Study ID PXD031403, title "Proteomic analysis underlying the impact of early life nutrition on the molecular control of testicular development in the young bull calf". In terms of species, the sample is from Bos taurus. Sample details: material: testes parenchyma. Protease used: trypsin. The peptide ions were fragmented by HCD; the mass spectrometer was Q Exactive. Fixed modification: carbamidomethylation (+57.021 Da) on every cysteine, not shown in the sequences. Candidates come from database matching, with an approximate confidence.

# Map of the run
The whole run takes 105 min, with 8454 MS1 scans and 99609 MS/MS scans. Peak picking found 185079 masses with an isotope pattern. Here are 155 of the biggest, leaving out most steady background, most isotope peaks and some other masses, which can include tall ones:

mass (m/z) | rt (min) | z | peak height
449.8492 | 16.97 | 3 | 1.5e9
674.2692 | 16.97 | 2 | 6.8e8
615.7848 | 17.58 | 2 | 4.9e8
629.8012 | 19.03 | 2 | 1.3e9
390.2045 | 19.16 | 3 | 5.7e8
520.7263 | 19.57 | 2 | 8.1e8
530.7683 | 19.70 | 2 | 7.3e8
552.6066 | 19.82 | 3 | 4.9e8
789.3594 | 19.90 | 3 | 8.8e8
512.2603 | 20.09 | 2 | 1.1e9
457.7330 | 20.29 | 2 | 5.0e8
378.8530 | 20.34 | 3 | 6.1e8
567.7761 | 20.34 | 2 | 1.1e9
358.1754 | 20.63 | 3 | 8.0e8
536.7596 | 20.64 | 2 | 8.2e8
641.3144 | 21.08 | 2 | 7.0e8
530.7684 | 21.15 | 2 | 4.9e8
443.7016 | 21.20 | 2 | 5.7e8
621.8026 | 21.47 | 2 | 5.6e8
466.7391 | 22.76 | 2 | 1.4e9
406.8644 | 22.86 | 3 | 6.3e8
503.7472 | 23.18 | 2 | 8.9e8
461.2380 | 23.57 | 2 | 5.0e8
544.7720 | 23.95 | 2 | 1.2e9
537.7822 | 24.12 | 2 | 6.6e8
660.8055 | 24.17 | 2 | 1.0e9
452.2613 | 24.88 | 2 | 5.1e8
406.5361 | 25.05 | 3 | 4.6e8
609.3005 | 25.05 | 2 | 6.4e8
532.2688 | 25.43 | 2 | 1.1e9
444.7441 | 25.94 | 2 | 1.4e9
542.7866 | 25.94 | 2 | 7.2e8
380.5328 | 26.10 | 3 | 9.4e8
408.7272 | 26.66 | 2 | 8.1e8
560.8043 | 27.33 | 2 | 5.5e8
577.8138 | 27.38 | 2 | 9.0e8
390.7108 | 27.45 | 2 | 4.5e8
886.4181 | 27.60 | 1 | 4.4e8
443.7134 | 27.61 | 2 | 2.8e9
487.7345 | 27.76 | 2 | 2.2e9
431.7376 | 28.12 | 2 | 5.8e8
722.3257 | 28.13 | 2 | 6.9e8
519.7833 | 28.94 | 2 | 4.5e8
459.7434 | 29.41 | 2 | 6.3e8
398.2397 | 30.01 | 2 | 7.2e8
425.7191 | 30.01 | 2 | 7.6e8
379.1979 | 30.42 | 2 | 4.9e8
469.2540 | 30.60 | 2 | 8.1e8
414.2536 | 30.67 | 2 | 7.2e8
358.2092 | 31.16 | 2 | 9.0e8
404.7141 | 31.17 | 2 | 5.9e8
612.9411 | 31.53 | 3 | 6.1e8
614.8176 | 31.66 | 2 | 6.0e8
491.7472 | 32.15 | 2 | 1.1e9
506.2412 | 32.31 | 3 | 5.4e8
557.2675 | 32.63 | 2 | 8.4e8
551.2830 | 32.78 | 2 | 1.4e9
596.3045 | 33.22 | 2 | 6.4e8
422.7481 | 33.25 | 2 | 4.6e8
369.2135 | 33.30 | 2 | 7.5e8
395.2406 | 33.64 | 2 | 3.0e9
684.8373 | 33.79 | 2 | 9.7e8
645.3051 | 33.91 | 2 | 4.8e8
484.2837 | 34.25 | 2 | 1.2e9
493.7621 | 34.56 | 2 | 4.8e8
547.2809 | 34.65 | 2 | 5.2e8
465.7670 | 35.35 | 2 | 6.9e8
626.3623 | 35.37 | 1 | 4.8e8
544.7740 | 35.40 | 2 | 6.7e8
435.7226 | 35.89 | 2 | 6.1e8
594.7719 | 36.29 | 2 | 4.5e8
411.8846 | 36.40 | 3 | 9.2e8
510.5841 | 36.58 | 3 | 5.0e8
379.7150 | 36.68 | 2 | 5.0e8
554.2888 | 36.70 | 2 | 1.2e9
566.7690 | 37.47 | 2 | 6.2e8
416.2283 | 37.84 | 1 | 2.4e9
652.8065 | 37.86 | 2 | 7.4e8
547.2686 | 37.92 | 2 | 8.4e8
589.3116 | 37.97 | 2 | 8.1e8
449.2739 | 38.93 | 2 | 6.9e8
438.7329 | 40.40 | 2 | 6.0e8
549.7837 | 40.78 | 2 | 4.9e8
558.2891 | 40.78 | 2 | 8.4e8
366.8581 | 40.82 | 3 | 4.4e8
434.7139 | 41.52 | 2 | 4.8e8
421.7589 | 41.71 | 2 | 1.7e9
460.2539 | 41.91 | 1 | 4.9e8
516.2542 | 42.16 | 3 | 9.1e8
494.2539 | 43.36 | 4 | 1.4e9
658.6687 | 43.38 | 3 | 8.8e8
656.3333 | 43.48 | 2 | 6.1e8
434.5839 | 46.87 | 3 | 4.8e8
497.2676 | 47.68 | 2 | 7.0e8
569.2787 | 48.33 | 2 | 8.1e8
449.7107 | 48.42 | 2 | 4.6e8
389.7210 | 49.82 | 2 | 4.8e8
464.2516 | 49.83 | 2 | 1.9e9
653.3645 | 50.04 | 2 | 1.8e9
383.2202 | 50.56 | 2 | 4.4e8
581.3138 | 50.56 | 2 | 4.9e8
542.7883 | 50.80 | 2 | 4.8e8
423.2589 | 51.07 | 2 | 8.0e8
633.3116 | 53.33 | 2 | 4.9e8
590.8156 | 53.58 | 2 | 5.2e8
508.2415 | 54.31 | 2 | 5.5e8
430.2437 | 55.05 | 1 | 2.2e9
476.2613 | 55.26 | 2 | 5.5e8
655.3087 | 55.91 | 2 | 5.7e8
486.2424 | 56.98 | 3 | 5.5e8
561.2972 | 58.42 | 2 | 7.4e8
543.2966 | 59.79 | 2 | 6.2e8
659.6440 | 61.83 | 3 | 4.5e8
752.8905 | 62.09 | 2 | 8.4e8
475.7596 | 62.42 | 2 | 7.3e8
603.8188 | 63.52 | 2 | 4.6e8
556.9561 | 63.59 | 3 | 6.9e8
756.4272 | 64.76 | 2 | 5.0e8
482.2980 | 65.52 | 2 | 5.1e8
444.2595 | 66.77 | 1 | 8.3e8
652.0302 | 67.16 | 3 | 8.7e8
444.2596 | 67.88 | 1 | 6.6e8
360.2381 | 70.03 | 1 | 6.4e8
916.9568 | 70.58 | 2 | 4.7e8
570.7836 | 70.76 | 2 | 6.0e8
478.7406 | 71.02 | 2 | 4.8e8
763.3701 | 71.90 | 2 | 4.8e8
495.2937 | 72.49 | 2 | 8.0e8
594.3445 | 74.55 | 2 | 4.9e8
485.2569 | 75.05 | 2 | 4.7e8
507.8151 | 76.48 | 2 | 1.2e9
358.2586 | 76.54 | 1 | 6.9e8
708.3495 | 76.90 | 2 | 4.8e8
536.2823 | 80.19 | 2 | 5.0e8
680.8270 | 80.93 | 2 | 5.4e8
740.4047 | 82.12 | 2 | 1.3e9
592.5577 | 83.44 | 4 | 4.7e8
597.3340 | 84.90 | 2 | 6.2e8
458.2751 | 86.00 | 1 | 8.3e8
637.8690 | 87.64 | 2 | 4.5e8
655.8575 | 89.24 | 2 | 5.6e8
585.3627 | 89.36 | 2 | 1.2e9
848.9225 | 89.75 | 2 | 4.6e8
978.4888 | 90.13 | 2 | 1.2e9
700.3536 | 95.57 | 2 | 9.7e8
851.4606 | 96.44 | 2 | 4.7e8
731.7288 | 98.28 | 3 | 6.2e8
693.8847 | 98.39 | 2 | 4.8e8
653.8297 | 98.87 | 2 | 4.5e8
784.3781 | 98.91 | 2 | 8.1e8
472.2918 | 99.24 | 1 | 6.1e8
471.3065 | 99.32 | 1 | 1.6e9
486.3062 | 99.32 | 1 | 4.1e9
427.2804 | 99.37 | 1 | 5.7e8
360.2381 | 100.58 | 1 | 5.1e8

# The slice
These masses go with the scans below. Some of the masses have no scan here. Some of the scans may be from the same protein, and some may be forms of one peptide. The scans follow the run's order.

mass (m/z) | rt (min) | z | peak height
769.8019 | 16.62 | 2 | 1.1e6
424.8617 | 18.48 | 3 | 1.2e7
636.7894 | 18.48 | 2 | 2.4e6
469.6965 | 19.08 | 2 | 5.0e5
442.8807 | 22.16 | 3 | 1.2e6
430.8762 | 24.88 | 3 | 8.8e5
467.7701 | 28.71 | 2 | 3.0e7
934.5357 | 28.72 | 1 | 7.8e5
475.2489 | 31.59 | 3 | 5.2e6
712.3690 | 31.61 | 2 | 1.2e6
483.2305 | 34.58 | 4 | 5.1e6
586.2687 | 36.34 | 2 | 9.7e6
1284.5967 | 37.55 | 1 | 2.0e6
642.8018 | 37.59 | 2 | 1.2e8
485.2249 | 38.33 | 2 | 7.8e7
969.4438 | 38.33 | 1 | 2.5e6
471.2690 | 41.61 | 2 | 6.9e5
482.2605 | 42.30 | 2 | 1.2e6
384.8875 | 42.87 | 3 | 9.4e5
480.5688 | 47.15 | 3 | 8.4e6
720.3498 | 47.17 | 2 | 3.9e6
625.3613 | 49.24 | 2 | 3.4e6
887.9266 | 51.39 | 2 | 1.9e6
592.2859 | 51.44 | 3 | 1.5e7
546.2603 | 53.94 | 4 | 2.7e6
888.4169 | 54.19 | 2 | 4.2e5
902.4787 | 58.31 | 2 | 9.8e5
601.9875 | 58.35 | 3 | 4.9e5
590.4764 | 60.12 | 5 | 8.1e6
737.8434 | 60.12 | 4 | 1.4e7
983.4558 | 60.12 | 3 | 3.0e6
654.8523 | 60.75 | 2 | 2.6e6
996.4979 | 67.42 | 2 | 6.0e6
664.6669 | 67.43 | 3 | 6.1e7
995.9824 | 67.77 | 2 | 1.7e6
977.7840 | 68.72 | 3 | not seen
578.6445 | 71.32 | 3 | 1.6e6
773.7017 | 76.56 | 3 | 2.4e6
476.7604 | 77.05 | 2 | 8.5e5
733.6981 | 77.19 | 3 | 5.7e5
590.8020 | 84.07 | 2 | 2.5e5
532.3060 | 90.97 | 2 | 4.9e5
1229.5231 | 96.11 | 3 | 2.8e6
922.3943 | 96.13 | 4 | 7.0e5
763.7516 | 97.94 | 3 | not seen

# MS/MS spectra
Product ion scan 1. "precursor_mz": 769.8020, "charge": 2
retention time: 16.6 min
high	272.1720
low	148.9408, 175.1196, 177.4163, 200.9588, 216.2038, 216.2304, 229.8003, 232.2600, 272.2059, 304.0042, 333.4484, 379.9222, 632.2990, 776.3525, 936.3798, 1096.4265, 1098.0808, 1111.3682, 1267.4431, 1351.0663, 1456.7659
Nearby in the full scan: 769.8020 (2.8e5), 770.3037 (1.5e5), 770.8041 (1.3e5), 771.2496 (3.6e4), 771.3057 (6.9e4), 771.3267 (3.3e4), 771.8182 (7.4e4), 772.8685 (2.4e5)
Assignment: VGGGGDCCGSSSADPR (fairly high, 90%)
Fragment assignments: {"y1": 175.1196, "y2": 272.1720, "y6": 632.2990, "y8": 776.3525, "y9": 936.3798, "y10": 1096.4265, "b14": 1267.4431}

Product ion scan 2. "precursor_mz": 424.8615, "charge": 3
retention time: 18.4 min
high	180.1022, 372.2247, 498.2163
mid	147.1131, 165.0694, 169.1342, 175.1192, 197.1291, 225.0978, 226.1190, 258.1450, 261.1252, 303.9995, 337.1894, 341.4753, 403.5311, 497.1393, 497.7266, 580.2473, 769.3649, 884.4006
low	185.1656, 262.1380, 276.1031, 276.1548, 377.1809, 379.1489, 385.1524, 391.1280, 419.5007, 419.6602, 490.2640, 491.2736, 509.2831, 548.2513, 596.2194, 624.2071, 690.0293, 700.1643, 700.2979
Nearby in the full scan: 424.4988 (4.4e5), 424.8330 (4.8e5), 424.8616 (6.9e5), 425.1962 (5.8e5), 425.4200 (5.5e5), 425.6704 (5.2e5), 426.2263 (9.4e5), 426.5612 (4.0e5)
Assignment: LM[Oxidation]QDMEHPQK (high, 99%)
Fragment assignments: {"y1": 147.1131, "b2-CH4SO": 197.1291, "y2-NH3": 258.1450, "b2": 261.1252, "y3": 372.2247, "internal-M[Oxidation]QD": 391.1280, "parent-CH4SO^3+": 403.5311, "y4-H2O": 491.2736, "y8-H2O^2+": 497.7266, "y8-NH3^2+": 498.2163, "y4": 509.2831, "y9-CH4SO^2+": 548.2513, "y9^2+": 580.2473, "b6-CH4SO": 700.2979, "y6": 769.3649, "y7": 884.4006}

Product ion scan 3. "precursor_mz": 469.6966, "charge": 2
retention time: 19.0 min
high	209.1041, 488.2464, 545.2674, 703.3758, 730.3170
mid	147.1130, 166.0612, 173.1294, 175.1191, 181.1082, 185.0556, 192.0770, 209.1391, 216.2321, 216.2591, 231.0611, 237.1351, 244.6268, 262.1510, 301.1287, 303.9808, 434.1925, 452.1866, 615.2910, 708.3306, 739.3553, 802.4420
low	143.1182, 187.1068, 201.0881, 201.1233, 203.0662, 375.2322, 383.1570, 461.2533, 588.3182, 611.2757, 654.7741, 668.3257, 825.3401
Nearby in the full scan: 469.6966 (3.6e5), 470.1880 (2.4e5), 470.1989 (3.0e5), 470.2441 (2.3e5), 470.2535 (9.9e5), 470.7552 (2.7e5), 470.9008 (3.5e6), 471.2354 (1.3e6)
Assignment: DDYGPESR (high, 99%)
Fragment assignments: {"y1": 175.1191, "a2": 203.0662, "b2": 231.0611, "y4^2+": 244.6268, "y2": 262.1510, "y4": 488.2464, "y5": 545.2674, "y6": 708.3306}

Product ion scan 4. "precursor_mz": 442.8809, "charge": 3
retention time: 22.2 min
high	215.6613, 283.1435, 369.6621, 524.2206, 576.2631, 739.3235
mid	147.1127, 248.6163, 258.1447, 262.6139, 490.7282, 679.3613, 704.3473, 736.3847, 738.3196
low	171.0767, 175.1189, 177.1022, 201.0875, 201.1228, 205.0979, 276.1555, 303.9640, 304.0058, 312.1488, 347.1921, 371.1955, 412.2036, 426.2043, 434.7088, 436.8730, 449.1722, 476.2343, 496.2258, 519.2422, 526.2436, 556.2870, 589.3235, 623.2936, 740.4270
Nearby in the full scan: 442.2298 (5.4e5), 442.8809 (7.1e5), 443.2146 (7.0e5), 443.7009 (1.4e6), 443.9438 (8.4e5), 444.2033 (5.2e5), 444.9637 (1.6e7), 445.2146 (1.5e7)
Assignment: DRDHVDIEAEK (high, 99%)
Fragment assignments: {"y1": 147.1127, "internal-EA": 201.0875, "y2-H2O": 258.1447, "b4^2+": 262.6139, "y2": 276.1555, "b5^2+": 312.1488, "y3": 347.1921, "b6^2+": 369.6621, "b7^2+": 426.2043, "parent-H2O^3+": 436.8730, "y4": 476.2343, "b8^2+": 490.7282, "a4": 496.2258, "y9-H2O^2+": 519.2422, "b4": 524.2206, "b9^2+": 526.2436, "y5": 589.3235, "b5": 623.2936, "y6": 704.3473, "b6": 738.3196}

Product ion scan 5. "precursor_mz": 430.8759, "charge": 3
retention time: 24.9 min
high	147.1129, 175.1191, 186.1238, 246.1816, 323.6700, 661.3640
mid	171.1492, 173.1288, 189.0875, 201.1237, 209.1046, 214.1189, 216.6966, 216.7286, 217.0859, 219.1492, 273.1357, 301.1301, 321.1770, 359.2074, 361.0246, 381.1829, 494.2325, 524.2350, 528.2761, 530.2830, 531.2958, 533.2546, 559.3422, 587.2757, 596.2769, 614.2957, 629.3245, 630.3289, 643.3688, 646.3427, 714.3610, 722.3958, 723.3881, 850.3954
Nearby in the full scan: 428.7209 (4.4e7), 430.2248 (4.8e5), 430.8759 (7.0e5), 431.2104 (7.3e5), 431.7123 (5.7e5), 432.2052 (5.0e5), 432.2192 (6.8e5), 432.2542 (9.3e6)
Assignment: VFGHSSGPM[Oxidation]VEK (fairly high, 90%)
Fragment assignments: {"y1": 147.1129, "a2": 219.1492, "y9^2+": 494.2325, "y11-H2O^2+": 587.2757, "y11^2+": 596.2769, "y8": 850.3954}

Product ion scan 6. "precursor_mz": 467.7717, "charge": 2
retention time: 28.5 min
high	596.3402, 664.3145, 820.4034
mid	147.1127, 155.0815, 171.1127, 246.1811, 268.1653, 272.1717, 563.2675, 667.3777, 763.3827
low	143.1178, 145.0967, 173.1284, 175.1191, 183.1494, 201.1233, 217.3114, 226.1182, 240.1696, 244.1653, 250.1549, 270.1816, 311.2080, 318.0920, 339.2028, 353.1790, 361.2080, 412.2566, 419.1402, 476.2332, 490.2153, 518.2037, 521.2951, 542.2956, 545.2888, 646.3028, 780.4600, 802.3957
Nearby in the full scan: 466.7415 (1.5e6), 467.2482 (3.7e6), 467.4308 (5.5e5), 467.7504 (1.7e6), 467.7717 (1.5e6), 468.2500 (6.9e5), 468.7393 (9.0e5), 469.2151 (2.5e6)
Assignment: GPLAPSPAPK (high, 99%)
Fragment assignments: {"y1": 147.1127, "b2": 155.0815, "a3": 240.1696, "y2": 244.1653, "b3-H2O": 250.1549, "b3": 268.1653, "a4": 311.2080, "b4": 339.2028, "internal-APSP": 353.1790, "y4": 412.2566, "y6": 596.3402, "y7": 667.3777, "y8": 780.4600}
Probably co-isolated: LGVTSDDVK (2+), giving b2 171.1127, y2 246.1811, b3 270.1816, y3 361.2080, y4 476.2332, y5 563.2675, y6 664.3145, y7 763.3827, y8 820.4034

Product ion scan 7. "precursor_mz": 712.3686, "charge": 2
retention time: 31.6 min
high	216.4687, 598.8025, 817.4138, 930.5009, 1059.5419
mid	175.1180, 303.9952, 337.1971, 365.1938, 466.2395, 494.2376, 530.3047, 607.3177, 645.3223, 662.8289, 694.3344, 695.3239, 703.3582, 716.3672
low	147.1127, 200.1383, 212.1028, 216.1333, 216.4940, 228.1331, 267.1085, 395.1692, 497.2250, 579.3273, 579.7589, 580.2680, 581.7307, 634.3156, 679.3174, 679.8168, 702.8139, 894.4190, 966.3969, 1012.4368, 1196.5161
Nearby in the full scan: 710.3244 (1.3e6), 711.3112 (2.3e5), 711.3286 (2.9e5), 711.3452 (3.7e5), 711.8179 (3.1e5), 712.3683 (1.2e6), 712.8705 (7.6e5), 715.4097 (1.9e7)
Assignment: VGAHELTADQNLR (high, 99%)
Fragment assignments: {"y1": 175.1180, "a3": 200.1383, "b3": 228.1331, "internal-HE": 267.1085, "a4": 337.1971, "b4": 365.1938, "internal-GAHE": 395.1692, "a5": 466.2395, "b5": 494.2376, "y4": 530.3047, "a6": 579.3273, "y10^2+": 598.8025, "b6": 607.3177, "y11^2+": 634.3156, "y5": 645.3223, "y12^2+": 662.8289, "parent-H2O^2+": 703.3582, "y6": 716.3672, "y7": 817.4138, "b9": 894.4190, "y8": 930.5009, "y9": 1059.5419}

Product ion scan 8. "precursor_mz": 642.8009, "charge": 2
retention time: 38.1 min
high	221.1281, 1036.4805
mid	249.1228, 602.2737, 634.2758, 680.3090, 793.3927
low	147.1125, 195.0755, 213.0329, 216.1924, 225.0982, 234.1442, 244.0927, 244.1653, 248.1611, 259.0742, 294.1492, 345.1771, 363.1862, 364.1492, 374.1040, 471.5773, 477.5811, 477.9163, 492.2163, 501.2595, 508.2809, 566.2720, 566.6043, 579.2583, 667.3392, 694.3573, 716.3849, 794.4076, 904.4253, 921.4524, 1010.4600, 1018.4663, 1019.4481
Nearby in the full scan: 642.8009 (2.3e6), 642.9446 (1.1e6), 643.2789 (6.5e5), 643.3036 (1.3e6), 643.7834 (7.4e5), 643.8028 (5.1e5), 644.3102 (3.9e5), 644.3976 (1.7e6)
Assignment: TFDQLTSEESK (high, 99%)
Fragment assignments: {"y1": 147.1125, "a2": 221.1281, "y2": 234.1442, "internal-DQ": 244.0927, "b2": 249.1228, "y3-H2O": 345.1771, "y3": 363.1862, "b3": 364.1492, "y5": 579.2583, "y6": 680.3090, "y7": 793.3927, "y8-NH3": 904.4253, "y8": 921.4524, "y9-H2O": 1018.4663, "y9-NH3": 1019.4481, "y9": 1036.4805}

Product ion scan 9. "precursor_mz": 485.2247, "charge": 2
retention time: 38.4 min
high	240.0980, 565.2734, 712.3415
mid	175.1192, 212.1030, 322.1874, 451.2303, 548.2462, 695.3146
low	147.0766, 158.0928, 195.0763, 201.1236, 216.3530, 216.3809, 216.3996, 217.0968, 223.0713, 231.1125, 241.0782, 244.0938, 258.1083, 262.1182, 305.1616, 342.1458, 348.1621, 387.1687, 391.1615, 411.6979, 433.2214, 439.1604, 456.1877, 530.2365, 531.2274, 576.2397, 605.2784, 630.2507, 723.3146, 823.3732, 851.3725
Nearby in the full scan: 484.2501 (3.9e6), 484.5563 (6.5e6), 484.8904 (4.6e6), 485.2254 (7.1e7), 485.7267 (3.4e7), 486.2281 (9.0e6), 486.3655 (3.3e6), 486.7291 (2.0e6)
Assignment: EQFNEFR (high, 99%)
Fragment assignments: {"y1-NH3": 158.0928, "y1": 175.1192, "b2-H2O": 240.0980, "internal-NE": 244.0938, "b2": 258.1083, "internal-FN": 262.1182, "y2-NH3": 305.1616, "y2": 322.1874, "y5-NH3^2+": 348.1621, "b3-H2O": 387.1687, "internal-FNE": 391.1615, "y6-H2O^2+": 411.6979, "y3-H2O": 433.2214, "y3": 451.2303, "y4-NH3": 548.2462, "y4": 565.2734, "b5-H2O": 630.2507, "y5-NH3": 695.3146, "y5": 712.3415, "y6-NH3": 823.3732}

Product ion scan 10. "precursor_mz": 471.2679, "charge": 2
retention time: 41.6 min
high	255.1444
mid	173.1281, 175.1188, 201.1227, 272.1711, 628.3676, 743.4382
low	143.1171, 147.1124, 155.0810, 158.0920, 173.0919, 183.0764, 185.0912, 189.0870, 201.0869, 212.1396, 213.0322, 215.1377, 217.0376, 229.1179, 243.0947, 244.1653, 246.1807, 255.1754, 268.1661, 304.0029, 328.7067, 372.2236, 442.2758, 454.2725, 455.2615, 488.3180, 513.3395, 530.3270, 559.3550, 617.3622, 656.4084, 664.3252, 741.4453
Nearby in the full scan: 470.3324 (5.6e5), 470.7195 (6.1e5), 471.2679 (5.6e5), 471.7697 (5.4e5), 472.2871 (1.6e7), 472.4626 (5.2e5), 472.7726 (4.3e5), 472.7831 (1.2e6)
Assignment: EALDGPIVK (fairly high, 90%)
Fragment assignments: {"y1": 147.1124, "a2": 173.0919, "b2-H2O": 183.0764, "b2": 201.0869, "y2": 246.1807, "y5": 513.3395, "y6": 628.3676, "y7": 741.4453}

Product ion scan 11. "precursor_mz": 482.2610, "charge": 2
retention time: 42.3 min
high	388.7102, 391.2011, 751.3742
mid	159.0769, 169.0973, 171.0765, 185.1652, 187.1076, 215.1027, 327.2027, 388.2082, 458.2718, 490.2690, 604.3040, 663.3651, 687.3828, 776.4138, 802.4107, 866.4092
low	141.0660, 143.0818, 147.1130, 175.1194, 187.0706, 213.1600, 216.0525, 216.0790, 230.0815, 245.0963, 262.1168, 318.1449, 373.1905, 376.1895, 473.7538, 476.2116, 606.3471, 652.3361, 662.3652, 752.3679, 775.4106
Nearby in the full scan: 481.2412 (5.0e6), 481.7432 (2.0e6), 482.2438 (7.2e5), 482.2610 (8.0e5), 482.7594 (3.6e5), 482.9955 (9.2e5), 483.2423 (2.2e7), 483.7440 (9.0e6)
Assignment: VIFPTGDSK (fairly high, 90%)
Fragment assignments: {"y1": 147.1130, "a2": 185.1652, "b2": 213.1600, "y7^2+": 376.1895, "parent-NH3^2+": 473.7538, "y6": 604.3040, "y7": 751.3742}

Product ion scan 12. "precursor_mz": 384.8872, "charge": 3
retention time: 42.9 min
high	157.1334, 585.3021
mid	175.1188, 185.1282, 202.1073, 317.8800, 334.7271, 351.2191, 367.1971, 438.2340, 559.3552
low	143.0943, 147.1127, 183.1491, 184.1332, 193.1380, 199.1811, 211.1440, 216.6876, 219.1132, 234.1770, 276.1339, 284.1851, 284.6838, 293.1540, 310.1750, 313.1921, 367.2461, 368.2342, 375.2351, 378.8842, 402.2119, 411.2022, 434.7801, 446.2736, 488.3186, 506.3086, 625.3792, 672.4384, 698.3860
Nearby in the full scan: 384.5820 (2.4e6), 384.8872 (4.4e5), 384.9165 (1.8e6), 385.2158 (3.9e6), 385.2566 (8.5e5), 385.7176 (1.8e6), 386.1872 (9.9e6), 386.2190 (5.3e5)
Assignment: QASQLHISIR (fairly high, 90%)
Fragment assignments: {"y1": 175.1188, "y5^2+": 313.1921, "y3": 375.2351, "parent-H2O^3+": 378.8842, "y4": 488.3186, "y5": 625.3792}
Probably co-isolated: AIFAGYK (2+), giving y1 147.1127, b2 185.1282, y2 310.1750, y3 367.1971, y4 438.2340, y5 585.3021, y6 698.3860

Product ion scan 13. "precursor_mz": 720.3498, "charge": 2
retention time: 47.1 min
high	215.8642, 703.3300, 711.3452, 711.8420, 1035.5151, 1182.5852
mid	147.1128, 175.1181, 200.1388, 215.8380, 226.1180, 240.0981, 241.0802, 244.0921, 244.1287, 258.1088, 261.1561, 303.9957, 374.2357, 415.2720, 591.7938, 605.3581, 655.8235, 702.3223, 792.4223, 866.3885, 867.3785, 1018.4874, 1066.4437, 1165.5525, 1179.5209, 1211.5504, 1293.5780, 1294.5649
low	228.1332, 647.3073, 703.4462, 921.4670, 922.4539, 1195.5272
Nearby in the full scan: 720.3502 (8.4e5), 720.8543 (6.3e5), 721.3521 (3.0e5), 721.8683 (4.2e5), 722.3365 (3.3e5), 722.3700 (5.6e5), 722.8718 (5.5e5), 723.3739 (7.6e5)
Relative to scan 9, this peptide measures about 470.25 Da heavier. The peaks in common include that scan's b2. Shifted by that mass: that scan's y2 to 792.4223 (y6 here), y3 to 921.4670 (y7 here), y4 to 1035.5151 (y8 here), y5 to 1182.5852 (y9 here).
Assignment: EQFNEFRDLNK (high, 99%)
Fragment assignments: {"y1": 147.1128, "internal-LN-CO": 200.1388, "internal-LN": 228.1332, "b2-H2O": 240.0981, "b2-NH3": 241.0802, "internal-NE": 244.0921, "y2-NH3": 244.1287, "b2": 258.1088, "y2": 261.1561, "y3": 374.2357, "y9^2+": 591.7938, "b10^2+": 647.3073, "y10^2+": 655.8235, "parent-H2O^2+": 711.3452, "parent-NH3^2+": 711.8420, "y6": 792.4223, "y7": 921.4670, "y8-NH3": 1018.4874, "y8": 1035.5151, "b8": 1066.4437, "y9-NH3": 1165.5525, "b9": 1179.5209, "y9": 1182.5852, "b10": 1293.5780}

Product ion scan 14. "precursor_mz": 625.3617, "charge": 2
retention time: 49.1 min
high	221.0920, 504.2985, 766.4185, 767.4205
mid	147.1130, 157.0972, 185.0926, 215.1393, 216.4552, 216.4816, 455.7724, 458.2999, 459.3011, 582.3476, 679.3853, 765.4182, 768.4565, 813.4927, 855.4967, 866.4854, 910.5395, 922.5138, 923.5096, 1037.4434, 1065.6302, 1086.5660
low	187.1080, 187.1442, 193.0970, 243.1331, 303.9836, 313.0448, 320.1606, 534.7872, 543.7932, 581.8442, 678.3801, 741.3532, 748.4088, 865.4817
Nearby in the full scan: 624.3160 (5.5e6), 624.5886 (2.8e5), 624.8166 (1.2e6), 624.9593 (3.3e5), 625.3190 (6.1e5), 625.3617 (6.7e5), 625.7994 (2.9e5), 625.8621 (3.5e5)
Assignment: SPPLSPVGATPVK (fairly high, 90%)
Fragment assignments: {"y1": 147.1130, "a2": 157.0972, "b2": 185.0926, "y12^2+": 581.8442, "y12^2+ isotope": 582.3476, "b7": 678.3801, "y8": 768.4565, "y9": 855.4967, "y11": 1065.6302}

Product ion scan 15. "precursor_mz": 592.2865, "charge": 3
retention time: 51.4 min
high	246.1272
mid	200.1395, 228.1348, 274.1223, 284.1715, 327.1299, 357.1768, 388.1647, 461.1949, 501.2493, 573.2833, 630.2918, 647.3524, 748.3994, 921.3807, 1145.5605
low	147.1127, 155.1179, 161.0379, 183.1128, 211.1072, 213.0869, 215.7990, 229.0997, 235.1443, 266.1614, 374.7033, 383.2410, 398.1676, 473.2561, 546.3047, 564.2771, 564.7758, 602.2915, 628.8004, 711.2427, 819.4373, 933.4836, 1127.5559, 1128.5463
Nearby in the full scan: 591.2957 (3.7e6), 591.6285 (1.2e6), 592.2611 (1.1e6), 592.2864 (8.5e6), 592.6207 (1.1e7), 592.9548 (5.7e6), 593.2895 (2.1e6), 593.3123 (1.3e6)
Assignment: CINLEPDNATTYVHK (high, 99%)
Fragment assignments: {"y1": 147.1127, "internal-IN-CO": 200.1395, "internal-PD": 213.0869, "internal-IN": 228.1348, "a2": 246.1272, "y2-H2O": 266.1614, "b2": 274.1223, "y2": 284.1715, "internal-PDN": 327.1299, "internal-NLE": 357.1768, "y6^2+": 374.7033, "y3": 383.2410, "b3": 388.1647, "internal-PDNA": 398.1676, "a4": 473.2561, "b4": 501.2493, "y4": 546.3047, "y10-H2O^2+": 564.2771, "y10-NH3^2+": 564.7758, "y10^2+": 573.2833, "y11-H2O^2+": 628.8004, "b5": 630.2918, "y5": 647.3524, "y6": 748.3994, "y7": 819.4373, "y8": 933.4836, "y10-H2O": 1127.5559, "y10": 1145.5605}

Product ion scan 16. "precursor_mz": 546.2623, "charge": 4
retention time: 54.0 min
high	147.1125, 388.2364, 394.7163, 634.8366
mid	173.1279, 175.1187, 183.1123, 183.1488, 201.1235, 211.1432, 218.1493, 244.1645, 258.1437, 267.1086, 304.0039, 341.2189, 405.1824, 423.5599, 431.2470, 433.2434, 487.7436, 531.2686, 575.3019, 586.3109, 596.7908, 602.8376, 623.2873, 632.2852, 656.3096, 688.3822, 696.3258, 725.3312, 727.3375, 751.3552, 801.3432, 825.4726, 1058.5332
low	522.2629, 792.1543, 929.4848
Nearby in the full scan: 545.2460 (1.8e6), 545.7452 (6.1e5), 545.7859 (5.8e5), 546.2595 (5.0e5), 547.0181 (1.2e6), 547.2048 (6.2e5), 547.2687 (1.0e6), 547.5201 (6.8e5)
Assignment: not identified

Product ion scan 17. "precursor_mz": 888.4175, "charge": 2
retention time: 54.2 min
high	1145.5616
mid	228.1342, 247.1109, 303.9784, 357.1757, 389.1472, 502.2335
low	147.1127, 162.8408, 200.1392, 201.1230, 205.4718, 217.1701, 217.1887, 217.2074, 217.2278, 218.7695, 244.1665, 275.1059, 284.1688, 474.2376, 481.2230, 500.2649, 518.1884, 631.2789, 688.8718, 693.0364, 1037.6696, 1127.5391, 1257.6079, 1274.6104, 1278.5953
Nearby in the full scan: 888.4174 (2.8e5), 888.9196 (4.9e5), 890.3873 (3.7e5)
Relative to scan 15, this peptide measures about 0.98 Da heavier. Shared peaks include that scan's y1, y2 and y10. Moved by the same mass: that scan's b3 to 389.1472, b4 to 502.2335, b5 to 631.2789.
Assignment: CIN[Deamidated]LEPDNATTYVHK (medium, 65%)
Fragment assignments: {"y1": 147.1127, "y2": 284.1688, "b3": 389.1472, "a4": 474.2376, "b4": 502.2335, "b5": 631.2789, "y10-H2O": 1127.5391, "y10": 1145.5616, "y11": 1274.6104}

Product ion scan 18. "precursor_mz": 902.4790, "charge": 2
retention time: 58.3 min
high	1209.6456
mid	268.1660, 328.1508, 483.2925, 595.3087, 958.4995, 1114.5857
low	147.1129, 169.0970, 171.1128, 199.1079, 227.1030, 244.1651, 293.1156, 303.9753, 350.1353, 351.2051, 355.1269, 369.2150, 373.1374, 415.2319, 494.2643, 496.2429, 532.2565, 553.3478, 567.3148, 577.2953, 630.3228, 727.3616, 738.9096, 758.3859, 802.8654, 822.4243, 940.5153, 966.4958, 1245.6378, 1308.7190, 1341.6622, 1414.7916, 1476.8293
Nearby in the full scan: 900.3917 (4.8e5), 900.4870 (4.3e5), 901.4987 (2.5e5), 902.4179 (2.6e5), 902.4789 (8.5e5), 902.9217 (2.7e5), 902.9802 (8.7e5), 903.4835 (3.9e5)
Assignment: TPEPAVPTASELQPAAPK (fairly high, 90%)
Fragment assignments: {"y1": 147.1129, "internal-PA": 169.0970, "a2": 171.1128, "b2": 199.1079, "internal-PE": 227.1030, "y2": 244.1651, "internal-PAV": 268.1660, "b3": 328.1508, "y4-NH3": 369.2150, "y5": 483.2925, "internal-PEPAV": 494.2643, "b5": 496.2429, "a6": 567.3148, "b6-H2O": 577.2953, "b6": 595.3087, "y15^2+": 738.9096, "y9": 940.5153, "y12": 1209.6456, "y13": 1308.7190}
Probably co-isolated: EDQWMGVTVQSQGPGGK (2+), giving b3 373.1374, y5 415.2319, y7 630.3228, y10 958.4995, y12 1114.5857

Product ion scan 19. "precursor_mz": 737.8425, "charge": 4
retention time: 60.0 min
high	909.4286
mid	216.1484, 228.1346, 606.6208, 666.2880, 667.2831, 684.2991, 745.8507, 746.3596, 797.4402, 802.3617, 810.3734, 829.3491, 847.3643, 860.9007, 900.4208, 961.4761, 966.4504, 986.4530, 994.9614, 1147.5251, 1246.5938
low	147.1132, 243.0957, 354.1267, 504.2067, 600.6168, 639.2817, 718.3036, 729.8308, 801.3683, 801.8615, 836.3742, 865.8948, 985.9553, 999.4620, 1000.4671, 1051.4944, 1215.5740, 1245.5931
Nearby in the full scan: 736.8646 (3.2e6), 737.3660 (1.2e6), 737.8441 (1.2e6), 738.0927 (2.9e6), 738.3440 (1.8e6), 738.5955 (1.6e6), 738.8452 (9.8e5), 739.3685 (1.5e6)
Assignment: QATYGYYLGNPTEFQDTSDHHTFKK (fairly high, 90%)
Fragment assignments: {"y1": 147.1132, "b5-NH3": 504.2067, "y15^3+": 606.6208, "b6-H2O": 666.2880, "b6": 684.2991, "internal-PTEFQD": 718.3036, "y12^2+": 745.8507, "y6": 797.4402, "y13-H2O^2+": 801.3683, "y13-NH3^2+": 801.8615, "y13-NH3^2+ isotope": 802.3617, "y13^2+": 810.3734, "b7-H2O": 829.3491, "b7": 847.3643, "y14^2+": 860.9007, "y15-H2O^2+": 900.4208, "y15^2+": 909.4286, "y16^2+": 966.4504, "y17-H2O^2+": 985.9553, "y17-NH3^2+": 986.4530, "y17^2+": 994.9614, "b9-H2O": 999.4620, "b9-H2O isotope": 1000.4671, "y18^2+": 1051.4944, "y10": 1215.5740}

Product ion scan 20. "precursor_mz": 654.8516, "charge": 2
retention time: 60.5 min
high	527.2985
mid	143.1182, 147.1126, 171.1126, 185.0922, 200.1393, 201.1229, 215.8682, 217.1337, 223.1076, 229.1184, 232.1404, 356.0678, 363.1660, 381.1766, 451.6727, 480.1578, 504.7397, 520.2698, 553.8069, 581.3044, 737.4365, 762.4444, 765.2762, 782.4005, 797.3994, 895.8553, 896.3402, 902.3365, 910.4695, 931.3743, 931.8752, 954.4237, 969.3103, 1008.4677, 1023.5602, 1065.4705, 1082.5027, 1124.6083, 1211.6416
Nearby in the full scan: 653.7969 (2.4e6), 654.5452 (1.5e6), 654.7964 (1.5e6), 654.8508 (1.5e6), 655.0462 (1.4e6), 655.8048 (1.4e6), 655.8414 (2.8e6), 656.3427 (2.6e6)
Assignment: PSTGGTAPLPPWK (high, 99%)
Fragment assignments: {"y1": 147.1126, "b2": 185.0922, "y4": 527.2985, "y11-H2O^2+": 553.8069, "y6": 737.4365, "b9": 782.4005, "y10": 1023.5602, "y11": 1124.6083, "y12": 1211.6416}

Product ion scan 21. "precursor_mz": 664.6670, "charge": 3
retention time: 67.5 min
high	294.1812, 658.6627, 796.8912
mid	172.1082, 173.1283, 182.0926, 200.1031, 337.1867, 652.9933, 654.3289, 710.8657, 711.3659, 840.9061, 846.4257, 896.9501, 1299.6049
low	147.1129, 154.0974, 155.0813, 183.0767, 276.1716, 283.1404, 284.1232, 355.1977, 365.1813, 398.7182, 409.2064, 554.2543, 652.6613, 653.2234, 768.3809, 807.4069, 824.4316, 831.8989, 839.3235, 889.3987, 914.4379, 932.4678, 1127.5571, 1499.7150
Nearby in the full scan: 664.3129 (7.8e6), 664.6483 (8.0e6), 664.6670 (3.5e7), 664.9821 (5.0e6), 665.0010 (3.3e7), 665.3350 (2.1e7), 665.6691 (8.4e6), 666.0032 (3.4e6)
Assignment: QATVGDINTERPGMLDFK (high, 99%)
Fragment assignments: {"y1": 147.1129, "internal-PG": 155.0813, "a2": 172.1082, "b2-H2O": 182.0926, "b2-NH3": 183.0767, "b2": 200.1031, "y2-H2O": 276.1716, "b3-H2O": 283.1404, "b3-NH3": 284.1232, "y2": 294.1812, "y3": 409.2064, "b6-H2O": 554.2543, "y11^2+": 654.3289, "parent-H2O^3+": 658.6627, "y12^2+": 710.8657, "y12^2+ isotope": 711.3659, "y13^2+": 768.3809, "y14^2+": 796.8912, "y7": 807.4069, "b16-H2O^2+": 840.9061, "y15^2+": 846.4257, "y16^2+": 896.9501, "b17-H2O^2+": 914.4379, "y17^2+": 932.4678}

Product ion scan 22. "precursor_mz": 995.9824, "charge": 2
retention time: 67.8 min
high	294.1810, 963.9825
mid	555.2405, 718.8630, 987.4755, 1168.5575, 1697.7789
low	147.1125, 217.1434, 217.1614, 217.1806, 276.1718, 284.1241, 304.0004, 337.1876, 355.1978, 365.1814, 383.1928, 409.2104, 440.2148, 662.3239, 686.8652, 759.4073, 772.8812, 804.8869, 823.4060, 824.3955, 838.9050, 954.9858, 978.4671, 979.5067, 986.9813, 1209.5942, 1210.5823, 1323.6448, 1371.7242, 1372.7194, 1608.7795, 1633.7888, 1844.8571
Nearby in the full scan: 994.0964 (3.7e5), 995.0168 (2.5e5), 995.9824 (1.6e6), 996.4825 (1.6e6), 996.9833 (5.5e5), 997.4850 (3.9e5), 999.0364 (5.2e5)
Against scan 21, the neutral mass is about 1.03 Da lighter. Recurring here: that scan's y1, y2 and y3.
Assignment: [Gln->pyro-Glu]-QATVGDINTERPGM[Oxidation]LDFK (high, 99%)
Fragment assignments: {"y1": 147.1125, "y2-H2O": 276.1718, "b3": 284.1241, "y2": 294.1810, "a4": 355.1978, "b4-H2O": 365.1814, "b4": 383.1928, "y3": 409.2104, "b5": 440.2148, "b6": 555.2405, "y11^2+": 662.3239, "y12-CH4SO^2+": 686.8652, "y12^2+": 718.8630, "y7-CH4SO": 759.4073, "y14^2+": 804.8869, "y7": 823.4060, "parent-CH4SO^2+": 963.9825, "y8": 979.5067, "parent-H2O^2+": 986.9813, "parent-NH3^2+": 987.4755, "b11": 1168.5575, "y10": 1209.5942, "y11": 1323.6448, "y12-CH4SO": 1372.7194, "y14": 1608.7795, "b16-CH4SO": 1633.7888, "b16": 1697.7789, "b17": 1844.8571}

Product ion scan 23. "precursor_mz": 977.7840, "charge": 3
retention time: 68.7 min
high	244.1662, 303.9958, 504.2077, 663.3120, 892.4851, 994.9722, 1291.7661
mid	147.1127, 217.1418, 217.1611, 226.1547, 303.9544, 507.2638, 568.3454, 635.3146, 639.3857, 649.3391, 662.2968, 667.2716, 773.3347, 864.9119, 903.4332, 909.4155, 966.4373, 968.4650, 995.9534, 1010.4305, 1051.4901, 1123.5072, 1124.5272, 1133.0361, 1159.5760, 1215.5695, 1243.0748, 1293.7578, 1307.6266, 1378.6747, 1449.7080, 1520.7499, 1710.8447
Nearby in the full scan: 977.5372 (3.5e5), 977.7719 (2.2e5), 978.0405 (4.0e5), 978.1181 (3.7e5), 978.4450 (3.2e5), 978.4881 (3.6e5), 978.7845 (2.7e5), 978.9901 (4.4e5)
Relative to scan 19, this peptide measures about 17.01 Da lighter. Shared peaks include scan 19's y1, y10, y15^2+, y16^2+, y17^2+ and y18^2+.
Assignment: [Gln->pyro-Glu]-QATYGYYLGNPTEFQDTSDHHTFKK (fairly high, 90%)
Fragment assignments: {"y1": 147.1127, "b5": 504.2077, "y11-H2O^2+": 663.3120, "b6": 667.2716, "y15^2+": 909.4155, "y16^2+": 966.4373, "y17^2+": 994.9722, "y18^2+": 1051.4901, "y19-NH3^2+": 1124.5272, "y19^2+": 1133.0361, "y10": 1215.5695, "y21^2+": 1243.0748}

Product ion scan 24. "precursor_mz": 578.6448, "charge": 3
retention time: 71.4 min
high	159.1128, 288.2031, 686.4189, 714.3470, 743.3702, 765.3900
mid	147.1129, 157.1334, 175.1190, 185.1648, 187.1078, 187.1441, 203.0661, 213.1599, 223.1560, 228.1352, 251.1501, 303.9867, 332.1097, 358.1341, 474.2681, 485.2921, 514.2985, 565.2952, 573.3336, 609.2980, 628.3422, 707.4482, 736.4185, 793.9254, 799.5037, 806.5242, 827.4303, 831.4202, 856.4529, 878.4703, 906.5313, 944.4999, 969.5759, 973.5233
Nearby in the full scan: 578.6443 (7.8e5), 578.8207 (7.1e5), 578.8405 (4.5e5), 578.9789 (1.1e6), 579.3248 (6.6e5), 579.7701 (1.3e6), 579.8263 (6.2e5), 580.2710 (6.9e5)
Assignment: HQLTEVGLLDNPELR (fairly high, 95%)
Fragment assignments: {"y1": 175.1190, "y2": 288.2031, "y4": 514.2985, "b5": 609.2980, "y5": 628.3422, "y6": 743.3702, "b7": 765.3900, "y7": 856.4529, "b8": 878.4703}

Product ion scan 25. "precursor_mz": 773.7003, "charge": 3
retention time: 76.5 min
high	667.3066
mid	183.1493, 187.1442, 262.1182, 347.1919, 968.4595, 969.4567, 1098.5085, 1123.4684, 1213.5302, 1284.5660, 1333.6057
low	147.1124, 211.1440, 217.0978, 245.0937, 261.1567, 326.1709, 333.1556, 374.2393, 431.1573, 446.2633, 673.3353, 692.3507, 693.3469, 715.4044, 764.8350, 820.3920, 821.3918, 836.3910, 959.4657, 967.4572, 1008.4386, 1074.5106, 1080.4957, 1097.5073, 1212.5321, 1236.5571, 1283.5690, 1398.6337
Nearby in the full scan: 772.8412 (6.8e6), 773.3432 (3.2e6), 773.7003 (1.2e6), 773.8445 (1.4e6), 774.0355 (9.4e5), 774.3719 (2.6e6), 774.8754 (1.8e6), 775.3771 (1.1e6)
Assignment: YDNQIHVIDFDDENNIINK (fairly high, 90%)
Fragment assignments: {"y1": 147.1124, "y2": 261.1567, "y3": 374.2393, "y6": 715.4044, "y8": 959.4657, "y9": 1074.5106, "b9-H2O": 1080.4957, "b9": 1098.5085}
Probably co-isolated: FNADEFENMVAEK (2+), giving b2 262.1182, b3 333.1556, y3 347.1919, y4 446.2633, y8 967.4572

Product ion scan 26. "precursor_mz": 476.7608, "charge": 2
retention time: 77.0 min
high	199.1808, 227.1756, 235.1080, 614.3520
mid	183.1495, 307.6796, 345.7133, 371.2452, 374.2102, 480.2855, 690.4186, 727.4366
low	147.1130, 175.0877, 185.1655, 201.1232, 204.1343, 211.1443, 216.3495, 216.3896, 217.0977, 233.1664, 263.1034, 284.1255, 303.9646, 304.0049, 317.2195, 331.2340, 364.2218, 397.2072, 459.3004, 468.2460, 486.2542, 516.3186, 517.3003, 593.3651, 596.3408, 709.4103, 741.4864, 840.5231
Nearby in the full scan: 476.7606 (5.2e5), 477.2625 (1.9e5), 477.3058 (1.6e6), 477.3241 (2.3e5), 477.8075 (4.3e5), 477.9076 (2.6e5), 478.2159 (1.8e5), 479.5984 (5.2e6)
Assignment: DFPLYLGK (high, 99%)
Fragment assignments: {"y1": 147.1130, "y2": 204.1343, "a2": 235.1080, "b2": 263.1034, "y3": 317.2195, "y6^2+": 345.7133, "internal-PLY": 374.2102, "parent-NH3^2+": 468.2460, "y4": 480.2855, "y5": 593.3651, "y6": 690.4186}

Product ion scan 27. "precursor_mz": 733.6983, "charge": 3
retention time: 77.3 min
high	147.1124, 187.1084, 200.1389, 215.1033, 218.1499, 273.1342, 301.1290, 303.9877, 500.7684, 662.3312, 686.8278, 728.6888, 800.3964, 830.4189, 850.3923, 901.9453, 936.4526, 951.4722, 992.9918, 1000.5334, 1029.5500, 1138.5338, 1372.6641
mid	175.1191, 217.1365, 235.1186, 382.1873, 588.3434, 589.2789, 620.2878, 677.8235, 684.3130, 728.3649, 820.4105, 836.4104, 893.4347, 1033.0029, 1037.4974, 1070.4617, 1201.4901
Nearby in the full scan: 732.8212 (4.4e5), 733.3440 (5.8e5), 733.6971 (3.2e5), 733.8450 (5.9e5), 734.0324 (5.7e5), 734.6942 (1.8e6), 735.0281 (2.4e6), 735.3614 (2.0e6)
Assignment: DVLSNAHIQNELEREFER (low, 60%)
Fragment assignments: {"y1": 175.1191, "a2": 187.1084, "b2": 215.1033, "y16^3+": 662.3312, "y12^2+": 800.3964, "y15^2+": 936.4526, "y16^2+": 992.9918}

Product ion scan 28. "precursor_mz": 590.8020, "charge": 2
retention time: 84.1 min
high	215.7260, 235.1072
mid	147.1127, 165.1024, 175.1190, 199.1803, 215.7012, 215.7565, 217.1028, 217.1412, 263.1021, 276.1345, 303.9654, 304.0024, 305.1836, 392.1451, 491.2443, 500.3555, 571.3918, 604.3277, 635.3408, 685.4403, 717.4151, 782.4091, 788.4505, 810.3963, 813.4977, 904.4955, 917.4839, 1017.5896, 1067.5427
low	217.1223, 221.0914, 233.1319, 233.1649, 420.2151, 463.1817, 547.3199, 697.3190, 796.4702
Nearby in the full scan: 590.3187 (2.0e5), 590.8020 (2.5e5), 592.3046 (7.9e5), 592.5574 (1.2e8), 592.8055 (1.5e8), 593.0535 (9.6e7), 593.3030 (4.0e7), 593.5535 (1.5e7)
Assignment: unknown

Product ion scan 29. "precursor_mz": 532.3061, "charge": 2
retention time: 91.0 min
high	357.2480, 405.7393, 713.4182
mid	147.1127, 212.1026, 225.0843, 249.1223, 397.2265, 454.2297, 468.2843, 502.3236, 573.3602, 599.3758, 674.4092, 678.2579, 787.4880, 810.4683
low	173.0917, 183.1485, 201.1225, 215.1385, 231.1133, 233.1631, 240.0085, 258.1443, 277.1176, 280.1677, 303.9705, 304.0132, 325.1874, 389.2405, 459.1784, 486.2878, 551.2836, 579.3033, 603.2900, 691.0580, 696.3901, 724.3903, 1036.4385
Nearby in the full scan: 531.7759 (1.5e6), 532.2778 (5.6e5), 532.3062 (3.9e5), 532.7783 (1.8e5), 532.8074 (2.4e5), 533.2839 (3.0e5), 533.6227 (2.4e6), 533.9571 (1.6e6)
Assignment: EFLTALLEK (high, 99%)
Fragment assignments: {"y1": 147.1127, "a2": 249.1223, "y2-H2O": 258.1443, "b2": 277.1176, "y3": 389.2405, "y4": 502.3236, "y5": 573.3602, "y6": 674.4092, "y7": 787.4880}

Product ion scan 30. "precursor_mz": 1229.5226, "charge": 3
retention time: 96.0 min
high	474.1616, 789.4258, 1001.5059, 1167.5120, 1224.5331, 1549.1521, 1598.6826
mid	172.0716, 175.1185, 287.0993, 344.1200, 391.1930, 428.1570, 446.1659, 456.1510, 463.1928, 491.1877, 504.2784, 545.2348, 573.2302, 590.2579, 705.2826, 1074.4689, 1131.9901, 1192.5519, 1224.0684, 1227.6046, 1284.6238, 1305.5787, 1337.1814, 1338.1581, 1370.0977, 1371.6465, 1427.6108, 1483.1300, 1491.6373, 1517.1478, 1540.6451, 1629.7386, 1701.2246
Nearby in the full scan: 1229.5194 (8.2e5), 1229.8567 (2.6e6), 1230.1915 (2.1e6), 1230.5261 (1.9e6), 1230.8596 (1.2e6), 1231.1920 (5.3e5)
Assignment: NGDGFVDQDEYIADM[Oxidation]FSHEESGPEPDWVLSER (high, 99%)
Fragment assignments: {"b2": 172.0716, "y1": 175.1185, "b3": 287.0993, "b4": 344.1200, "y3": 391.1930, "a5": 463.1928, "b5-NH3": 474.1616, "b5": 491.1877, "y4": 504.2784, "b6-NH3": 573.2302, "b6": 590.2579, "b7": 705.2826, "y6": 789.4258, "y8": 1001.5059, "y18^2+": 1074.4689, "y19^2+": 1131.9901, "y20^2+": 1167.5120, "y10": 1227.6046, "y11": 1284.6238, "y22^2+": 1305.5787, "y23^2+": 1370.0977, "y12": 1371.6465, "y24^2+": 1427.6108, "y25-NH3^2+": 1483.1300, "y25^2+": 1491.6373, "y26-CH4SO^2+": 1517.1478, "y26-NH3^2+": 1540.6451, "y26^2+": 1549.1521, "y27^2+": 1598.6826, "y14": 1629.7386}

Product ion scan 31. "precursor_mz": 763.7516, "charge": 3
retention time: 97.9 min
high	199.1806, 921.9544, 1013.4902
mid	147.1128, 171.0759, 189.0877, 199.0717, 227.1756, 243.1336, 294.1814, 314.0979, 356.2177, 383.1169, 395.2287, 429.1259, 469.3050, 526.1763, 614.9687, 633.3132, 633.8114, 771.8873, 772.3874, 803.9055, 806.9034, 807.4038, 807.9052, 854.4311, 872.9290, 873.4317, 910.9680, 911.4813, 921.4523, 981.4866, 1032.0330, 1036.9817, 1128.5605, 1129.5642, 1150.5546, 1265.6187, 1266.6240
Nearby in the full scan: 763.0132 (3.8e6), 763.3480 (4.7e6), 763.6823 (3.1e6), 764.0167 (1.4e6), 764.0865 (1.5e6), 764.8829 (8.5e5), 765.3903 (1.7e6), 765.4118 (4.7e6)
Assignment: LLELLTTEILHPDSEAPNGVK (fairly high, 90%)
Fragment assignments: {"y1": 147.1128, "a2": 199.1806, "b2": 227.1756, "b3": 356.2177, "b4": 469.3050, "y15^2+": 803.9055, "y16^2+": 854.4311, "y17^2+": 910.9680, "y10": 1013.4902, "y19^2+": 1032.0330, "y11": 1150.5546}
Probably co-isolated: ESDDPMAYIHFTAEGEVTFK (3+), giving y2 294.1814, y3 395.2287, y9 981.4866, y10 1128.5605, y11 1265.6187

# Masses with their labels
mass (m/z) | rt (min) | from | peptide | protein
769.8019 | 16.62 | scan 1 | VGGGGDCCGSSSADPR | FBXO22
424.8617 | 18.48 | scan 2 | LM[Oxidation]QDMEHPQK | ZYX
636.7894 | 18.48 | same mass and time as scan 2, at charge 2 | LM[Oxidation]QDMEHPQK | ZYX
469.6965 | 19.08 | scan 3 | DDYGPESR | POLR2A
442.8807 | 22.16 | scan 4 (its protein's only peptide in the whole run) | DRDHVDIEAEK | BRD7 (rests on one peptide)
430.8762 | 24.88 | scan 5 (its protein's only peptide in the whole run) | VFGHSSGPM[Oxidation]VEK | FUNDC1 (rests on one peptide)
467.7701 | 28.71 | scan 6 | GPLAPSPAPK | ZYX
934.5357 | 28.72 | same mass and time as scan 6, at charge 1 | GPLAPSPAPK | ZYX
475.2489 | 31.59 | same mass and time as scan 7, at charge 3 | VGAHELTADQNLR | RRP1
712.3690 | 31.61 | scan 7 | VGAHELTADQNLR | RRP1
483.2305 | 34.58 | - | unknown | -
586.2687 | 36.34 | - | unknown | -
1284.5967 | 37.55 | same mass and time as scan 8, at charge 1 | TFDQLTSEESK | RCN1
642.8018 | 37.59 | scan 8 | TFDQLTSEESK | RCN1
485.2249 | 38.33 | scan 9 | EQFNEFR | RCN1
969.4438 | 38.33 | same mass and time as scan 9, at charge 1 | EQFNEFR | RCN1
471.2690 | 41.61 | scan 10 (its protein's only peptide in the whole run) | EALDGPIVK | ERN1 (rests on one peptide)
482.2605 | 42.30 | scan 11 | VIFPTGDSK | POLR2A
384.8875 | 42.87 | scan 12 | QASQLHISIR | ADGRG1
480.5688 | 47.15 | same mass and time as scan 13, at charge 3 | EQFNEFRDLNK | RCN1
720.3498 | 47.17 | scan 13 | EQFNEFRDLNK | RCN1
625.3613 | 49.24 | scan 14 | SPPLSPVGATPVK | Ashwin (A2VDP0)
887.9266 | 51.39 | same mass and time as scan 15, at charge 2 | CINLEPDNATTYVHK | TOMM70
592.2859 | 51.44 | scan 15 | CINLEPDNATTYVHK | TOMM70
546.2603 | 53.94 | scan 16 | unknown | -
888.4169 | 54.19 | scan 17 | CIN[Deamidated]LEPDNATTYVHK (uncertain) | TOMM70, if the peptide is right
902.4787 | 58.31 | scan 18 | TPEPAVPTASELQPAAPK | MDC1
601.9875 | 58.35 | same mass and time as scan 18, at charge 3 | TPEPAVPTASELQPAAPK | MDC1
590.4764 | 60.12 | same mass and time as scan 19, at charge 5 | QATYGYYLGNPTEFQDTSDHHTFKK | RCN1
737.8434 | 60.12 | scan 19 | QATYGYYLGNPTEFQDTSDHHTFKK | RCN1
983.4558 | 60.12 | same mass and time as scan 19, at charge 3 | QATYGYYLGNPTEFQDTSDHHTFKK | RCN1
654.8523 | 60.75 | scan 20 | PSTGGTAPLPPWK | ZYX
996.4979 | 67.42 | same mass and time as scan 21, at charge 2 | QATVGDINTERPGMLDFK | DBI
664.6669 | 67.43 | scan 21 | QATVGDINTERPGMLDFK | DBI
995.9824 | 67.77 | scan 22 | [Gln->pyro-Glu]-QATVGDINTERPGM[Oxidation]LDFK | DBI
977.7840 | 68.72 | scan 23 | [Gln->pyro-Glu]-QATYGYYLGNPTEFQDTSDHHTFKK | RCN1
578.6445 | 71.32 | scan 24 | HQLTEVGLLDNPELR | FBXO22
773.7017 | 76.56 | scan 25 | YDNQIHVIDFDDENNIINK | EIPR1
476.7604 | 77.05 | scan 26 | DFPLYLGK | MDC1
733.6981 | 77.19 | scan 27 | DVLSNAHIQNELEREFER (uncertain) | POLR2A, if the peptide is right
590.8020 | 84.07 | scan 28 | unknown | -
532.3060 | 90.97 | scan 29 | EFLTALLEK | DNAJC13
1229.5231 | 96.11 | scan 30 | NGDGFVDQDEYIADM[Oxidation]FSHEESGPEPDWVLSER | RCN1
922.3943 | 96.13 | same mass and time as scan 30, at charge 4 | NGDGFVDQDEYIADM[Oxidation]FSHEESGPEPDWVLSER | RCN1
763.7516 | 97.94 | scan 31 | LLELLTTEILHPDSEAPNGVK | RRP1

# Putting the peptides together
- Scans 1 and 24: 2 peptides of F-box protein 22 (FBXO22, A5PJX0). These scans cover residues 4-19 and 205-219 of its 404 residues.
- Scans 2, 6 and 20: 3 peptides of Zyxin (ZYX, F6PUM3). These scans cover residues 240-252, 297-306 and 408-417 of its 612 residues.
- Scans 3 and 11: 2 peptides of DNA-directed RNA polymerase II subunit RPB1 (POLR2A, G3MZY8). These scans cover residues 813-820 and 968-976 of its 1970 residues. Scan 27 may belong here too.
- Scans 7 and 31: 2 peptides of Ribosomal RNA processing 1 (RRP1, Q148H9). These scans cover residues 146-166 and 180-192 of its 446 residues.
- Scans 8, 9, 13, 19, 23 and 30: 5 peptides of Reticulocalbin-1 (RCN1, G3N2L2). These scans cover residues 71-81, 142-166 and 218-260 of its 331 residues.
- Scans 18 and 26: 2 peptides of Mediator of DNA damage checkpoint protein 1 (MDC1, E1BI26). These scans cover residues 47-54 and 1245-1262 of its 1925 residues.